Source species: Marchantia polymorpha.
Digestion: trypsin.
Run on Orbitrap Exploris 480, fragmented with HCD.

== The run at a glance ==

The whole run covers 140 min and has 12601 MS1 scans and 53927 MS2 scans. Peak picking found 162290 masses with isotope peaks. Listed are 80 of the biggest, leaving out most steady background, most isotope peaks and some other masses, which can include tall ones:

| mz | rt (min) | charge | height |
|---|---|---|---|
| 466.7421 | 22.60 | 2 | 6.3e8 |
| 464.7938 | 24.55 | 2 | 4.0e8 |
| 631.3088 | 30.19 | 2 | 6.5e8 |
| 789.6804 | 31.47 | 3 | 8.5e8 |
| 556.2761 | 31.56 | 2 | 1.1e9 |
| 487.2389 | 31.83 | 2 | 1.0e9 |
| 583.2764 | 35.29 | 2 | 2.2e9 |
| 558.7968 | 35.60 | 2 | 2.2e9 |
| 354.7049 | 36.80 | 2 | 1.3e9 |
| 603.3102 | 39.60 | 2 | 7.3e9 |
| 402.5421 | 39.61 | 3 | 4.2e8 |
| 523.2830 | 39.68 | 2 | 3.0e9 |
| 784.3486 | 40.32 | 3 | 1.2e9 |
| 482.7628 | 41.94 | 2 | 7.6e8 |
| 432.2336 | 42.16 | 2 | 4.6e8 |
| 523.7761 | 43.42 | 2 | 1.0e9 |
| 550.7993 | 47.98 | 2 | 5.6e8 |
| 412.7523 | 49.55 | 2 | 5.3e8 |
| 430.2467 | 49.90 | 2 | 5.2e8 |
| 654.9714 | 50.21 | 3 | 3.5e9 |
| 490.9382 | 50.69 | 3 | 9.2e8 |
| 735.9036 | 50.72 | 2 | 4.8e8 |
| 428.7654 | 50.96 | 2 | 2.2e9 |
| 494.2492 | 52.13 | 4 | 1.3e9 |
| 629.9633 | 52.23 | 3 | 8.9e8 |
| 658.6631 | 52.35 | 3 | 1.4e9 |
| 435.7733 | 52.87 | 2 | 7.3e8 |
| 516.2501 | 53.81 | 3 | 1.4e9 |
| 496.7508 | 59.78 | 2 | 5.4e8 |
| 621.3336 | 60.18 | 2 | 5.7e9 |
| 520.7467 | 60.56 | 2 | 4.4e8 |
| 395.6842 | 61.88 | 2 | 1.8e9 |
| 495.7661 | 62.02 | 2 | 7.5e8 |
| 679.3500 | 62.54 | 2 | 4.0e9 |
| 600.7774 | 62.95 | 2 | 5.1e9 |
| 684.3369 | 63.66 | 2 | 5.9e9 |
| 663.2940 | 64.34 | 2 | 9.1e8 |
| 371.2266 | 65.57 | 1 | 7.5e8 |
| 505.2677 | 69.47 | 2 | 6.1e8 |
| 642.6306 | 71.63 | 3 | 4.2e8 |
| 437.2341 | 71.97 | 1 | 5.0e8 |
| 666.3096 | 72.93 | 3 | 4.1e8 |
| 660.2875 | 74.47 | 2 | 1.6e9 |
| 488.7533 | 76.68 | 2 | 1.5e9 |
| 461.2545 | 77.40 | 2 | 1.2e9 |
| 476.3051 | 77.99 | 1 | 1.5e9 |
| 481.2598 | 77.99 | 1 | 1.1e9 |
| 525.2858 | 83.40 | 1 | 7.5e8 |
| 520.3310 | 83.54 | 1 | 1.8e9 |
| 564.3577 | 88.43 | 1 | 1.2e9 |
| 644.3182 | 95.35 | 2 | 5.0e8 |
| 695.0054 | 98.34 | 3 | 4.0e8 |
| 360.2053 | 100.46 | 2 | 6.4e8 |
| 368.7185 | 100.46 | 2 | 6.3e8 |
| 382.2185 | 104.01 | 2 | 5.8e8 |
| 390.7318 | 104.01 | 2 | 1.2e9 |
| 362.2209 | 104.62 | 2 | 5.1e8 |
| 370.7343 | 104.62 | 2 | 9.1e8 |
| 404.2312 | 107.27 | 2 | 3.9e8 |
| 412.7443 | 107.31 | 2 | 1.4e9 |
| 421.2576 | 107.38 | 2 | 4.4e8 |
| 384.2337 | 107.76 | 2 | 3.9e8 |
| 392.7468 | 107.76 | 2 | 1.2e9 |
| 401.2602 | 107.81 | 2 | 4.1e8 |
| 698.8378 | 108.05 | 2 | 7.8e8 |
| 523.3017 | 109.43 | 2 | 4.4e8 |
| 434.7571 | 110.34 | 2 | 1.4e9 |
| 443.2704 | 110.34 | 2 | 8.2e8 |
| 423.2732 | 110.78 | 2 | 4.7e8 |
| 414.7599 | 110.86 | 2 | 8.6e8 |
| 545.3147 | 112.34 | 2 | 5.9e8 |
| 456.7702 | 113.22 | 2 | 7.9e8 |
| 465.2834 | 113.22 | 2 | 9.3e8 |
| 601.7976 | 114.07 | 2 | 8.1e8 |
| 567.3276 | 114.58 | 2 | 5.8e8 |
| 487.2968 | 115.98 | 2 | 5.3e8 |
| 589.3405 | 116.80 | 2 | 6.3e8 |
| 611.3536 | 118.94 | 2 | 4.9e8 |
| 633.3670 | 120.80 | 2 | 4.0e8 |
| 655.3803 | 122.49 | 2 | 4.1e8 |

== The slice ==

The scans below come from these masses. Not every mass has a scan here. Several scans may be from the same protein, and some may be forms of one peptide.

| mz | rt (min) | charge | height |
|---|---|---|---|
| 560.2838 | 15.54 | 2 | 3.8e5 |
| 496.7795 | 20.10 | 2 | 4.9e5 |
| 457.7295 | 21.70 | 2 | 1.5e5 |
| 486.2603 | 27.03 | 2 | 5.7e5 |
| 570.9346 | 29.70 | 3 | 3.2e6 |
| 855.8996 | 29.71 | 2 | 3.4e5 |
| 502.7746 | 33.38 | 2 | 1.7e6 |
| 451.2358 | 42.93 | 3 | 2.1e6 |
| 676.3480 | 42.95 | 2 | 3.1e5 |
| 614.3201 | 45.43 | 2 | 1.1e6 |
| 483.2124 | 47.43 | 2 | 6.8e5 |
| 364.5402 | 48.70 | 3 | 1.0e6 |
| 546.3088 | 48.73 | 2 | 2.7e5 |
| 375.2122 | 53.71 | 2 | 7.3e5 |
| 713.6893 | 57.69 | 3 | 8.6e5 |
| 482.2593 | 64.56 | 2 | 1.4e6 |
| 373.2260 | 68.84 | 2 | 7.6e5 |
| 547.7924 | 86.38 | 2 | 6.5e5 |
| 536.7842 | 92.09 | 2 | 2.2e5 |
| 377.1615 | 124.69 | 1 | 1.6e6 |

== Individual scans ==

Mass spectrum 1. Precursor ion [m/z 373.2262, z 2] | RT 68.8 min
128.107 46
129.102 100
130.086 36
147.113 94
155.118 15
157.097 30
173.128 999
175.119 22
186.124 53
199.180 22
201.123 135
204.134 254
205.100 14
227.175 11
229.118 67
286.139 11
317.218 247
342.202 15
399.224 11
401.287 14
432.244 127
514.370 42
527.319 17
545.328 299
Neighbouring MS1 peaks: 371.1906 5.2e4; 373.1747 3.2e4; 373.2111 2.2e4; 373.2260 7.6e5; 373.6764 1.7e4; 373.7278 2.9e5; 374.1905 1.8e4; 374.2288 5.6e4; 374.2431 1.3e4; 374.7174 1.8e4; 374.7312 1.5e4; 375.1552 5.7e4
Peptide matches: {"SILDLGK": "fairly confident, 90%"}
From: Uncharacterized protein (Mp_1g20920, A0AAF6ASG5)
Assignments:
  129.102 y1-H2O
  130.086 y1-NH3
  147.113 y1
  173.128 a2
  186.124 y2-H2O
  199.180 int(IL-CO)
  201.123 b2
  204.134 y2
  227.175 int(IL)
  229.118 int(LD)
  286.139 int(DLG)
  317.218 y3
  342.202 int(ILD)
  399.224 int(LDLG)
  432.244 y4
  527.319 y5-H2O
  545.328 y5

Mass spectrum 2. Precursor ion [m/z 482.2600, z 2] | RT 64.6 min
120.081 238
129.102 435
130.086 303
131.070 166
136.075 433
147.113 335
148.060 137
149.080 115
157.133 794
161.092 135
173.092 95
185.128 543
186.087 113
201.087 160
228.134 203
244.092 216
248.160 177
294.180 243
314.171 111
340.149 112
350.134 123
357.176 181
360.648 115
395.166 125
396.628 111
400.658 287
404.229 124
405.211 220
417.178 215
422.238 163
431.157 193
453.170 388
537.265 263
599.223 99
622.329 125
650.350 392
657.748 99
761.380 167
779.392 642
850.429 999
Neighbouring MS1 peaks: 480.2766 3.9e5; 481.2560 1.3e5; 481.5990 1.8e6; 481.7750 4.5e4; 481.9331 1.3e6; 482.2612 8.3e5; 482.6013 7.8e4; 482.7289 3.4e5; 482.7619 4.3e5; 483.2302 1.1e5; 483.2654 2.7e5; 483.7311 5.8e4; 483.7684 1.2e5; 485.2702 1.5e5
Peptide matches: {"IAELDQFK": "confident, 99%"}
From: Uncharacterized protein (Mp_1g20920, A0AAF6ASG5)
Assignments:
  120.081 immonium F
  129.102 y1-H2O
  130.086 y1-NH3
  147.113 y1
  157.133 a2
  173.092 int(AE-CO)
  185.128 b2
  201.087 int(AE)
  244.092 int(DQ)
  294.180 y2
  314.171 b3
  357.176 int(LDQ)
  404.229 y3-H2O
  405.211 y3-NH3
  422.238 y3
  537.265 y4
  650.350 y5
  761.380 y6-H2O
  779.392 y6
  850.429 y7

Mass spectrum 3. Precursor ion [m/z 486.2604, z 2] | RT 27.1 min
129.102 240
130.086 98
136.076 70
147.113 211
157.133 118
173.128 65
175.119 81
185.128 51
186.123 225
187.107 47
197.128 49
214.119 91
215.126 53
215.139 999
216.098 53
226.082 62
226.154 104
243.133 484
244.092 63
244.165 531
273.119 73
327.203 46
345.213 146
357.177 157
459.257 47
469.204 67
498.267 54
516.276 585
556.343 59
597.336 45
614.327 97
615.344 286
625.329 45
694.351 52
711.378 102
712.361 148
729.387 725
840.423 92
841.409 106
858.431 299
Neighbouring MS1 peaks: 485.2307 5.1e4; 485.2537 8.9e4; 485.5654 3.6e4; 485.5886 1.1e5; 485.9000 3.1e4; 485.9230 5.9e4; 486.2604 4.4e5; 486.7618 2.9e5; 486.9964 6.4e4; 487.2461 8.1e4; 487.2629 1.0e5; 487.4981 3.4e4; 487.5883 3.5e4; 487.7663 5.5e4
Peptide matches: {"LENVGNTPK": "confident, 99%"}
From: Protein kinase domain-containing protein (AXG93_2899s1150, A0A176VE64)
Assignments:
  129.102 y1-H2O
  130.086 y1-NH3
  147.113 y1
  186.123 int(NV-CO)
  214.119 int(NV)
  215.139 a2
  216.098 int(NT)
  226.082 int(EN-H2O)
  226.154 y2-H2O
  243.133 b2
  244.092 int(EN)
  244.165 y2
  273.119 int(GNT)
  327.203 y3-H2O
  345.213 y3
  357.177 b3
  459.257 y4
  498.267 y5-H2O
  516.276 y5
  597.336 y6-H2O
  615.344 y6
  711.378 y7-H2O
  712.361 y7-NH3
  729.387 y7
  840.423 y8-H2O
  841.409 y8-NH3
  858.431 y8

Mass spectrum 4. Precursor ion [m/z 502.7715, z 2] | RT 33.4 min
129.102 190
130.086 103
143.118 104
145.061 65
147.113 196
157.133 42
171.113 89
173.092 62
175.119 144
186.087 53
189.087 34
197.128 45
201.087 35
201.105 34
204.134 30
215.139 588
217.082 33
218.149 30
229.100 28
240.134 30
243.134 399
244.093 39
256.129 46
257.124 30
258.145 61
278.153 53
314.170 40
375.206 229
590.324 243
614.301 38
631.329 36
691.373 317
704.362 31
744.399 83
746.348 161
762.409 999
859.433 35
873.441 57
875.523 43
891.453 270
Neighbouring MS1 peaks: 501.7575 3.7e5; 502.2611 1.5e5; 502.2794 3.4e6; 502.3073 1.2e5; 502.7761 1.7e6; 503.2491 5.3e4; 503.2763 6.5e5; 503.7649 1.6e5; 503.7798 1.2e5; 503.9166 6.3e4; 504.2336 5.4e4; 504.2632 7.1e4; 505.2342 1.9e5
Peptide matches: {"LEATSSQLR": "confident, 99%"}
From: Uncharacterized protein (Mp_1g20920, A0AAF6ASG5)
Assignments:
  173.092 int(AT)
  175.119 y1
  189.087 int(TS)
  201.087 int(EA)
  215.139 a2
  243.134 b2
  314.170 b3
  590.324 y5
  691.373 y6
  744.399 y7-H2O
  762.409 y7
  873.441 y8-H2O
  891.453 y8
Looks chimeric with: SGLDQQPMK (2+), giving b2 145.061, y1 147.113, b3 258.145, y2 278.153, y3 375.206, y6 746.348, y7 859.433

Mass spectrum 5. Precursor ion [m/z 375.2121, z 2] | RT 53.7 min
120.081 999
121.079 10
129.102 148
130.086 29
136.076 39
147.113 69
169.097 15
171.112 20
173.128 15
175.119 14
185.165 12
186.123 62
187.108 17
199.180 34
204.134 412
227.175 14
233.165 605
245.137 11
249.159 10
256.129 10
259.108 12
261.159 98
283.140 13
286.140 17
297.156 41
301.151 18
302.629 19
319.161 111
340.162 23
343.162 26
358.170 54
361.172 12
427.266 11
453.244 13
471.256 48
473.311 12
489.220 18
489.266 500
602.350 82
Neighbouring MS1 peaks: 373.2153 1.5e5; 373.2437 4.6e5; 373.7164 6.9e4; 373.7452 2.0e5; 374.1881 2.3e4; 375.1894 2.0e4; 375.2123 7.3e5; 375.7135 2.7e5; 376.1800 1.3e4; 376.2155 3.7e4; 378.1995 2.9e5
Peptide matches: {"FIIGDGK": "fairly confident, 95%"}
From: Reticulon-like protein (AXG93_2727s1290, A0A176VCV6)
Assignments:
  120.081 immonium F
  129.102 y1-H2O
  130.086 y1-NH3
  147.113 y1
  171.112 int(IG)
  186.123 y2-H2O
  187.108 y2-NH3
  199.180 int(II-CO)
  204.134 y2
  227.175 int(II)
  233.165 a2
  245.137 y5++
  261.159 b2
  286.140 int(IGD)
  301.151 y3-H2O
  319.161 y3
  343.162 int(IGDG)
  358.170 y4-H2O
  471.256 y5-H2O
  489.266 y5
  602.350 y6

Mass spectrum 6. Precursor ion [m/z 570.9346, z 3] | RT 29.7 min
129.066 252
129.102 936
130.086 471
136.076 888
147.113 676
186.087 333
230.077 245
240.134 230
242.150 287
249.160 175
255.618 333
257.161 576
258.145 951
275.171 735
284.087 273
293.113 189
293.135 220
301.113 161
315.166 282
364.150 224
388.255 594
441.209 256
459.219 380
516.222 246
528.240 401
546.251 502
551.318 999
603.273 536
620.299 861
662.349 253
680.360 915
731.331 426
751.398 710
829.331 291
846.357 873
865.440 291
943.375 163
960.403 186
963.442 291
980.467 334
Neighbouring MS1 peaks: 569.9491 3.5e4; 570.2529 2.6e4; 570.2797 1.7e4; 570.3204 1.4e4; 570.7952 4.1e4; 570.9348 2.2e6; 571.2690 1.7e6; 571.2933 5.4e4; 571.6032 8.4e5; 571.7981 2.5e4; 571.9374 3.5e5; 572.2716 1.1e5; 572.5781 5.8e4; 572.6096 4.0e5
Peptide matches: {"KADGSSGQDNAEYLQK": "confident, 99%"}
From: Uncharacterized protein (Mp_1g20920, A0AAF6ASG5)
Assignments:
  129.102 y1-H2O
  130.086 y1-NH3
  136.076 immonium Y
  147.113 y1
  186.087 int(GQ)
  230.077 int(DN)
  242.150 int(LQ)
  257.161 y2-H2O
  258.145 y2-NH3
  275.171 y2
  293.113 int(EY)
  293.135 b7-H2O++
  301.113 int(GQD)
  315.166 b3
  364.150 int(AEY)
  388.255 y3
  441.209 b5-H2O
  459.219 b5
  516.222 b11++
  528.240 b6-H2O
  546.251 b6
  551.318 y4
  603.273 b7
  662.349 y5-H2O
  680.360 y5
  731.331 b8
  751.398 y6
  829.331 b9-NH3
  846.357 b9
  865.440 y7
  943.375 b10-NH3
  960.403 b10
  963.442 y8-NH3
  980.467 y8

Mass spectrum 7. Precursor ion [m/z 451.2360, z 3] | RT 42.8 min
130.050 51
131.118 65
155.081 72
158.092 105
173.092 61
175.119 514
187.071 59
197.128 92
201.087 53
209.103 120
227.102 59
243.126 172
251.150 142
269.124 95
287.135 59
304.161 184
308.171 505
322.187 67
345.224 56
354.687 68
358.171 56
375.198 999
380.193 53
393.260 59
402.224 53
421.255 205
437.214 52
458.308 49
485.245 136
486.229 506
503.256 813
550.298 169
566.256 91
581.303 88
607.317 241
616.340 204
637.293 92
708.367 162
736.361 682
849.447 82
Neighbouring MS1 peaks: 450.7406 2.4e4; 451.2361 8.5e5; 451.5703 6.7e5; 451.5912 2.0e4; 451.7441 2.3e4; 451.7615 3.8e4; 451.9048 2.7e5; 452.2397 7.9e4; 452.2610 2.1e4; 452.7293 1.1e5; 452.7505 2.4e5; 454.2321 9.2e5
Peptide matches: {"VAHLEGELQAER": "confident, 99%"}
From: Uncharacterized protein (Mp_1g20920, A0AAF6ASG5)
Assignments:
  158.092 y1-NH3
  173.092 int(AE-CO)
  175.119 y1
  187.071 int(EG)
  201.087 int(AE)
  209.103 int(AH)
  243.126 y4-H2O++
  251.150 int(HL)
  287.135 y2-NH3
  304.161 y2
  308.171 b3
  322.187 int(AHL)
  358.171 y3-NH3
  375.198 y3
  380.193 int(HLE)
  393.260 a4
  421.255 b4
  437.214 int(HLEG)
  485.245 y4-H2O
  486.229 y4-NH3
  503.256 y4
  550.298 b5
  607.317 b6
  616.340 y5
  708.367 a7
  736.361 b7
  849.447 b8

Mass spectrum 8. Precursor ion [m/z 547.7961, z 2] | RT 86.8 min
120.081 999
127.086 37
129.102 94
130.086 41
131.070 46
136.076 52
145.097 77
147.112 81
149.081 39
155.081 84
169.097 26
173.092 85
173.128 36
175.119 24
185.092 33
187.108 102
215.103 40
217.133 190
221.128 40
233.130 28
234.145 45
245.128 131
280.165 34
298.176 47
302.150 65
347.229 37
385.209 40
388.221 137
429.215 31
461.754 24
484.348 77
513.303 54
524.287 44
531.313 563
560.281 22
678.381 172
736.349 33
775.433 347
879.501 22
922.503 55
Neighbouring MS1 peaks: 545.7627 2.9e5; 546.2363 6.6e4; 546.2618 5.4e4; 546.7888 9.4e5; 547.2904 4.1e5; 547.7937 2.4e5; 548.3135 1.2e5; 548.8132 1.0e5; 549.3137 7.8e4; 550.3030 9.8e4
Peptide matches: {"ATFPFPSISK": "confident, 99%"}
From: NPH3 domain-containing protein (AXG93_2587s1100, A0A176WS93)
Assignments:
  120.081 immonium F
  129.102 y1-H2O
  130.086 y1-NH3
  145.097 a2
  147.112 y1
  155.081 b2-H2O
  173.092 b2
  185.092 int(PS)
  217.133 int(FP-CO)
  234.145 y2
  245.128 int(FP)
  280.165 int(PSI-H2O)
  298.176 int(PSI)
  302.150 b3-H2O
  347.229 y3
  385.209 int(PSIS)
  388.221 y7++
  429.215 int(PFPS)
  461.754 y8++
  513.303 y5-H2O
  531.313 y5
  678.381 y6
  775.433 y7
  922.503 y8

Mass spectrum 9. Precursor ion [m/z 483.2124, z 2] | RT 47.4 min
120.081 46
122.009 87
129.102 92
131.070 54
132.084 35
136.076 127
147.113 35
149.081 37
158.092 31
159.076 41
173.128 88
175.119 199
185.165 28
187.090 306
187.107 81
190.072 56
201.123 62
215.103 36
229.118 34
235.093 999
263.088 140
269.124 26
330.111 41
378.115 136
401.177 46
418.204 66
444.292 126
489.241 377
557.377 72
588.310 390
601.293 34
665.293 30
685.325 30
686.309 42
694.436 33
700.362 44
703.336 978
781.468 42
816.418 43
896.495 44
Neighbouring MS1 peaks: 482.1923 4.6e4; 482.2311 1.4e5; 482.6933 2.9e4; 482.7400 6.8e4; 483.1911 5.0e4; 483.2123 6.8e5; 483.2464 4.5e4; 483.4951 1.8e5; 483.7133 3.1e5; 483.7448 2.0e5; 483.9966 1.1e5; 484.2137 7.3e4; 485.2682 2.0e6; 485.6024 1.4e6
Peptide matches: {"C[Methylthio]LDVANER": "confident, 99%"}
From: Uncharacterized protein (Mp_1g20920, A0AAF6ASG5)
Assignments:
  122.009 a1
  158.092 y1-NH3
  175.119 y1
  187.107 int(DV-CO)
  201.123 int(LD-CO)
  215.103 int(DV)
  229.118 int(LD)
  235.093 a2
  263.088 b2
  378.115 b3
  401.177 y3-NH3
  418.204 y3
  489.241 y4
  588.310 y5
  685.325 y6-H2O
  686.309 y6-NH3
  703.336 y6
  816.418 y7

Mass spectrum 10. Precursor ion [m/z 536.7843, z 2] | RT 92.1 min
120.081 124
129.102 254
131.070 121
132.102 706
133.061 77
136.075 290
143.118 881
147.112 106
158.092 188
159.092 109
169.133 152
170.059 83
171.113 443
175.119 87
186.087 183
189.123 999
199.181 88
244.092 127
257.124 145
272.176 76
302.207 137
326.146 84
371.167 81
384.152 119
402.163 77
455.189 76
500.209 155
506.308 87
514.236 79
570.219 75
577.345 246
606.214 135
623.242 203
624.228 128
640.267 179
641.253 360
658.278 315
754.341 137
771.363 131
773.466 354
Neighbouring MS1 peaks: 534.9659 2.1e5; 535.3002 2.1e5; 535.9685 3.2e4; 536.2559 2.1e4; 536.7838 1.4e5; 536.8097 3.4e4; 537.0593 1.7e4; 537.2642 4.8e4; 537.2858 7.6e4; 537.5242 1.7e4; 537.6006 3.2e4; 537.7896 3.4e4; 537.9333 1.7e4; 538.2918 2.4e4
Peptide matches: {"NAANESAIIGL": "confident, 99%"}
From: Uncharacterized protein (Mp_1g20920, A0AAF6ASG5)
Assignments:
  132.102 y1
  158.092 a2
  171.113 y2-H2O
  186.087 b2
  189.123 y2
  244.092 int(NE)
  257.124 b3
  302.207 y3
  371.167 b4
  402.163 int(ANES)
  500.209 b5
  570.219 b6-NH3
  640.267 b7-H2O
  641.253 b7-NH3
  658.278 b7
  754.341 b8-NH3
  771.363 b8

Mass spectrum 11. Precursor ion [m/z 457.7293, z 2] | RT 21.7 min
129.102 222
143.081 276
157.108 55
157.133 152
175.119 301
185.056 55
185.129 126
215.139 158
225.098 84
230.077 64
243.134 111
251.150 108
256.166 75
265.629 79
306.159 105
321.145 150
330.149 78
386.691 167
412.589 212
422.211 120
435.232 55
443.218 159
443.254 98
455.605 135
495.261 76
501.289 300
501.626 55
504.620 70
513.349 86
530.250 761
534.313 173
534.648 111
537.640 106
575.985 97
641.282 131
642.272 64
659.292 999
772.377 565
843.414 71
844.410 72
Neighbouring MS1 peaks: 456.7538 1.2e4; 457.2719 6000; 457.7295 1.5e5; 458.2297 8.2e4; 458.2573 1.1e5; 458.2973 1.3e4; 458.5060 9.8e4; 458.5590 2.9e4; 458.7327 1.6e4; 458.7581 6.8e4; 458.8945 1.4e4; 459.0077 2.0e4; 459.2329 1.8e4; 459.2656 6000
Peptide matches: {"AALESHMR": "confident, 99%"}
From: Uncharacterized protein (Mp_1g20920, A0AAF6ASG5)
Assignments:
  143.081 b2
  157.108 y1-H2O
  157.133 int(AL-CO)
  175.119 y1
  185.129 int(AL)
  215.139 int(LE-CO)
  225.098 int(SH)
  243.134 int(LE)
  256.166 b3
  265.629 y4++
  306.159 y2
  321.145 y5-H2O++
  330.149 y5++
  386.691 y6++
  422.211 y7++
  443.218 y3
  530.250 y4
  641.282 y5-H2O
  642.272 y5-NH3
  659.292 y5
  772.377 y6
  843.414 y7
  844.410 y7 M+1

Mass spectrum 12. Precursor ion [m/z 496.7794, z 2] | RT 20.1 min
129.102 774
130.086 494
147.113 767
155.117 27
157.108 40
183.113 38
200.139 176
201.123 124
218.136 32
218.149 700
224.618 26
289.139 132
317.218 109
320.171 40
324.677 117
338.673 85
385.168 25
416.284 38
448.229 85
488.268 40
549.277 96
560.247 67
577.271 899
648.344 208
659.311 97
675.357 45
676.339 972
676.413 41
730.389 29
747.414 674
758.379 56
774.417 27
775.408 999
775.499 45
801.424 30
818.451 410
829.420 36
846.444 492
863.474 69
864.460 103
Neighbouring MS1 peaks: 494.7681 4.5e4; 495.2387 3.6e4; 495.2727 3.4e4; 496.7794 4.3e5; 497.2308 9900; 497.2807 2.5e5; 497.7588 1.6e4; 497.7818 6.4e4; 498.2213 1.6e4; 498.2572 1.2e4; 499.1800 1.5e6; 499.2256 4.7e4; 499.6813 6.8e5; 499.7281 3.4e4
Peptide matches: {"RYQEVVAK": "confident, 99%"}
From: Uncharacterized protein (Mp_1g20920, A0AAF6ASG5)
Assignments:
  129.102 y1-H2O
  130.086 y1-NH3
  147.113 y1
  200.139 y2-H2O
  201.123 y2-NH3
  218.149 y2
  289.139 b4++
  317.218 y3
  320.171 b2
  338.673 b5++
  416.284 y4
  448.229 b3
  488.268 precursor-NH3++
  549.277 a4
  560.247 b4-NH3
  577.271 b4
  648.344 a5
  659.311 b5-NH3
  676.339 b5
  747.414 a6
  758.379 b6-NH3
  775.408 b6
  818.451 a7
  829.420 b7-NH3
  846.444 b7

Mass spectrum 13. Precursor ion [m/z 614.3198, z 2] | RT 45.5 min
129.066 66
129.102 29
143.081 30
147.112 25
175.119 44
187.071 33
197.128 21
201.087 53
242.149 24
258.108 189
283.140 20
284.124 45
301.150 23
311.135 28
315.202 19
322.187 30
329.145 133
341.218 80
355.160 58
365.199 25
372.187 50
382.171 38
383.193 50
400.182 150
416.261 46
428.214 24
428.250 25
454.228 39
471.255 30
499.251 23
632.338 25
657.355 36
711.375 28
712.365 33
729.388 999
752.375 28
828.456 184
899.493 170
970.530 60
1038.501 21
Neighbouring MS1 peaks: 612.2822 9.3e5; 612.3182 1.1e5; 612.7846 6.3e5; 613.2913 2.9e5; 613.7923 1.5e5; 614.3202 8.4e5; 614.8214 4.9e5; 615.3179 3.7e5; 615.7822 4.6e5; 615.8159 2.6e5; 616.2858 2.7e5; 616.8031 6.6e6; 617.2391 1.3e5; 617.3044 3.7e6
Peptide matches: {"AGEAAVPSEGIAR": "confident, 99%"}
From: Uncharacterized protein (MARPO_0069s0050, A0A2R6WPD7)
Assignments:
  129.066 b2
  143.081 int(AA)
  175.119 y1
  187.071 int(GE)
  197.128 int(VP)
  201.087 int(EA)
  242.149 int(AAV)
  258.108 b3
  301.150 a4
  311.135 b4-H2O
  329.145 b4
  365.199 y7++
  372.187 a5
  382.171 b5-H2O
  400.182 b5
  416.261 y4
  471.255 a6
  499.251 b6
  632.338 y6
  711.375 y7-H2O
  712.365 y7-NH3
  729.388 y7
  828.456 y8
  899.493 y9
  970.530 y10

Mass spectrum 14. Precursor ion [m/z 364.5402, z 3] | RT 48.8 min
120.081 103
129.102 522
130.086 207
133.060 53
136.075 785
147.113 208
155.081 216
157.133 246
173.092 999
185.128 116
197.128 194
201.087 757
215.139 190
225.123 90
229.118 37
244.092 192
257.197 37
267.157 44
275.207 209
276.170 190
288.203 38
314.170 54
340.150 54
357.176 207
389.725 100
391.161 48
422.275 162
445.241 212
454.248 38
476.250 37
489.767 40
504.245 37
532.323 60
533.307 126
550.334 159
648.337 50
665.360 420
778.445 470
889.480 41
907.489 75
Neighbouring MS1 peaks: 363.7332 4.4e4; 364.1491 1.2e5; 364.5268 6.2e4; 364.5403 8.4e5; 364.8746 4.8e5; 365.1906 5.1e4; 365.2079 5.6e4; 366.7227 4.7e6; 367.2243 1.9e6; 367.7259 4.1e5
Compared with scan 2, this peptide measures about 128.09 Da heavier. Recurring here: that scan's b2, b3 and y1. Shifted by that mass: that scan's y2 to 422.275 (y3 here), y3 to 550.334 (y4 here), y4 to 665.360 (y5 here), y5 to 778.445 (y6 here), y6 to 907.489 (y7 here).
Peptide matches: {"IAELDQFKK": "confident, 99%"}
From: Uncharacterized protein (Mp_1g20920, A0AAF6ASG5)
Assignments:
  120.081 immonium F
  129.102 y1-H2O
  130.086 y1-NH3
  147.113 y1
  157.133 a2
  185.128 b2
  257.197 y2-H2O
  267.157 y4-NH3++
  275.207 y2
  314.170 b3
  357.176 int(LDQ)
  389.725 y6++
  391.161 int(DQF)
  422.275 y3
  445.241 y7-H2O++
  454.248 y7++
  489.767 y8++
  504.245 int(LDQF)
  532.323 y4-H2O
  533.307 y4-NH3
  550.334 y4
  648.337 y5-NH3
  665.360 y5
  778.445 y6
  889.480 y7-H2O
  907.489 y7

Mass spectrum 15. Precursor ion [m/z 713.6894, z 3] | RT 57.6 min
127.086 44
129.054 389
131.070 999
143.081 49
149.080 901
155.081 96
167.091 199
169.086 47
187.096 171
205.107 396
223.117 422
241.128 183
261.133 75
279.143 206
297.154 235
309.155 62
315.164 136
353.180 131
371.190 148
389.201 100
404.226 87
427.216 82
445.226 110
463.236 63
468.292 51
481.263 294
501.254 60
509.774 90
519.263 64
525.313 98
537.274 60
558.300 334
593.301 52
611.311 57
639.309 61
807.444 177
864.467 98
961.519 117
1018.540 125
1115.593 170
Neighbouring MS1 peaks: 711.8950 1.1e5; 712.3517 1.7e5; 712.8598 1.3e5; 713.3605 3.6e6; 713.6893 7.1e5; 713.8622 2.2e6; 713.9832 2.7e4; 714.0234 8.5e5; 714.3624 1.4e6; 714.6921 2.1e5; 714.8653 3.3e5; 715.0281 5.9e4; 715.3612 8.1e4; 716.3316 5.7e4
Peptide matches: {"AAADGPGVAADGAPGPGPGQGPPVR": "fairly confident, 90%"}
From: Uncharacterized protein (MARPO_0069s0050, A0A2R6WPD7)
Assignments:
  143.081 b2
  309.155 int(PGPG)
  404.226 y8++
  468.292 y4
  481.263 y10++
  509.774 y11++
  525.313 y5
  558.300 y12++
  611.311 a8
  639.309 b8
  807.444 y8
  864.467 y9
  961.519 y10
  1018.540 y11
  1115.593 y12

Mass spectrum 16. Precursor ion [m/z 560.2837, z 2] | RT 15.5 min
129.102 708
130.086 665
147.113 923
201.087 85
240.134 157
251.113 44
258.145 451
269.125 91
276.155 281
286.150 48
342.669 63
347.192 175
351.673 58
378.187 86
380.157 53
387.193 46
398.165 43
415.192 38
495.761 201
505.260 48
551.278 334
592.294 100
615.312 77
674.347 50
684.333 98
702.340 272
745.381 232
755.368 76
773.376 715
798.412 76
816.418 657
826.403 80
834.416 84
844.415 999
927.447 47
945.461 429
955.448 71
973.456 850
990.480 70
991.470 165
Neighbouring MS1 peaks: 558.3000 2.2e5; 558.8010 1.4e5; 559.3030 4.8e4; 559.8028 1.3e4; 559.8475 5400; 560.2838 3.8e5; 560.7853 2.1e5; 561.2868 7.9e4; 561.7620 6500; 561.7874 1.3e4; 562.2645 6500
Peptide matches: {"EREISSAAEK": "confident, 99%"}
From: Uncharacterized protein (Mp_1g20920, A0AAF6ASG5)
Assignments:
  129.102 y1-H2O
  130.086 y1-NH3
  147.113 y1
  201.087 int(AE)
  258.145 y2-H2O
  269.125 b2-NH3
  276.155 y2
  286.150 b2
  342.669 b6-H2O++
  347.192 y3
  351.673 b6++
  378.187 b7-H2O++
  387.193 b7++
  398.165 b3-NH3
  415.192 b3
  495.761 y9++
  505.260 y5
  551.278 precursor-H2O++
  592.294 y6
  615.312 b5
  674.347 a6
  684.333 b6-H2O
  702.340 b6
  745.381 a7
  755.368 b7-H2O
  773.376 b7
  816.418 a8
  826.403 b8-H2O
  834.416 y8
  844.415 b8
  945.461 a9
  955.448 b9-H2O
  973.456 b9

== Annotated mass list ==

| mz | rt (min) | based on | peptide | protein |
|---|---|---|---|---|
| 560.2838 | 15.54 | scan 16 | EREISSAAEK | Uncharacterized protein (A0AAF6ASG5) |
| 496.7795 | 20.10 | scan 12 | RYQEVVAK | Uncharacterized protein (A0AAF6ASG5) |
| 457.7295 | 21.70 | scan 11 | AALESHMR | Uncharacterized protein (A0AAF6ASG5) |
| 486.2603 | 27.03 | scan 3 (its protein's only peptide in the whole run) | LENVGNTPK | Protein kinase domain-containing protein (A0A176VE64) (rests on one peptide) |
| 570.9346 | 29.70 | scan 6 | KADGSSGQDNAEYLQK | Uncharacterized protein (A0AAF6ASG5) |
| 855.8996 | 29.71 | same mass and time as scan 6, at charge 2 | KADGSSGQDNAEYLQK | Uncharacterized protein (A0AAF6ASG5) |
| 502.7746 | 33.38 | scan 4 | LEATSSQLR | Uncharacterized protein (A0AAF6ASG5) |
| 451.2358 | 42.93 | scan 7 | VAHLEGELQAER | Uncharacterized protein (A0AAF6ASG5) |
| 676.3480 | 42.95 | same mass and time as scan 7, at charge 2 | VAHLEGELQAER | Uncharacterized protein (A0AAF6ASG5) |
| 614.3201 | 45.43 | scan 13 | AGEAAVPSEGIAR | Uncharacterized protein (A0A2R6WPD7) |
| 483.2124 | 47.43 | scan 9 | C[Methylthio]LDVANER | Uncharacterized protein (A0AAF6ASG5) |
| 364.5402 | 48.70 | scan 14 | IAELDQFKK | Uncharacterized protein (A0AAF6ASG5) |
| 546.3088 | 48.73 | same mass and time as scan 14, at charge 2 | IAELDQFKK | Uncharacterized protein (A0AAF6ASG5) |
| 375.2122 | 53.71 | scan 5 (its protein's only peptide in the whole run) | FIIGDGK | Reticulon-like protein (A0A176VCV6) (rests on one peptide) |
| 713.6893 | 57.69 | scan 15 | AAADGPGVAADGAPGPGPGQGPPVR | Uncharacterized protein (A0A2R6WPD7) |
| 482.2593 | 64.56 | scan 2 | IAELDQFK | Uncharacterized protein (A0AAF6ASG5) |
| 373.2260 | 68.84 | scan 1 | SILDLGK | Uncharacterized protein (A0AAF6ASG5) |
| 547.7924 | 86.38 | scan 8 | ATFPFPSISK | NPH3 domain-containing protein (A0A176WS93) |
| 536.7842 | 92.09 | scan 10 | NAANESAIIGL | Uncharacterized protein (A0AAF6ASG5) |
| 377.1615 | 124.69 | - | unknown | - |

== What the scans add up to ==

- Scans 1, 2, 4, 6, 7, 9, 10, 11, 12, 14 and 16: 11 peptides of Uncharacterized protein (Mp_1g20920, A0AAF6ASG5). These scans cover residues 484-492, 528-543, 579-589, 817-824, 850-866, 907-918, 920-927, 975-984 and 991-997 of its 1229 residues.
- Scans 13 and 15: 2 peptides of Uncharacterized protein (MARPO_0069s0050, A0A2R6WPD7). These scans cover residues 649-673 and 1221-1233 of its 1453 residues.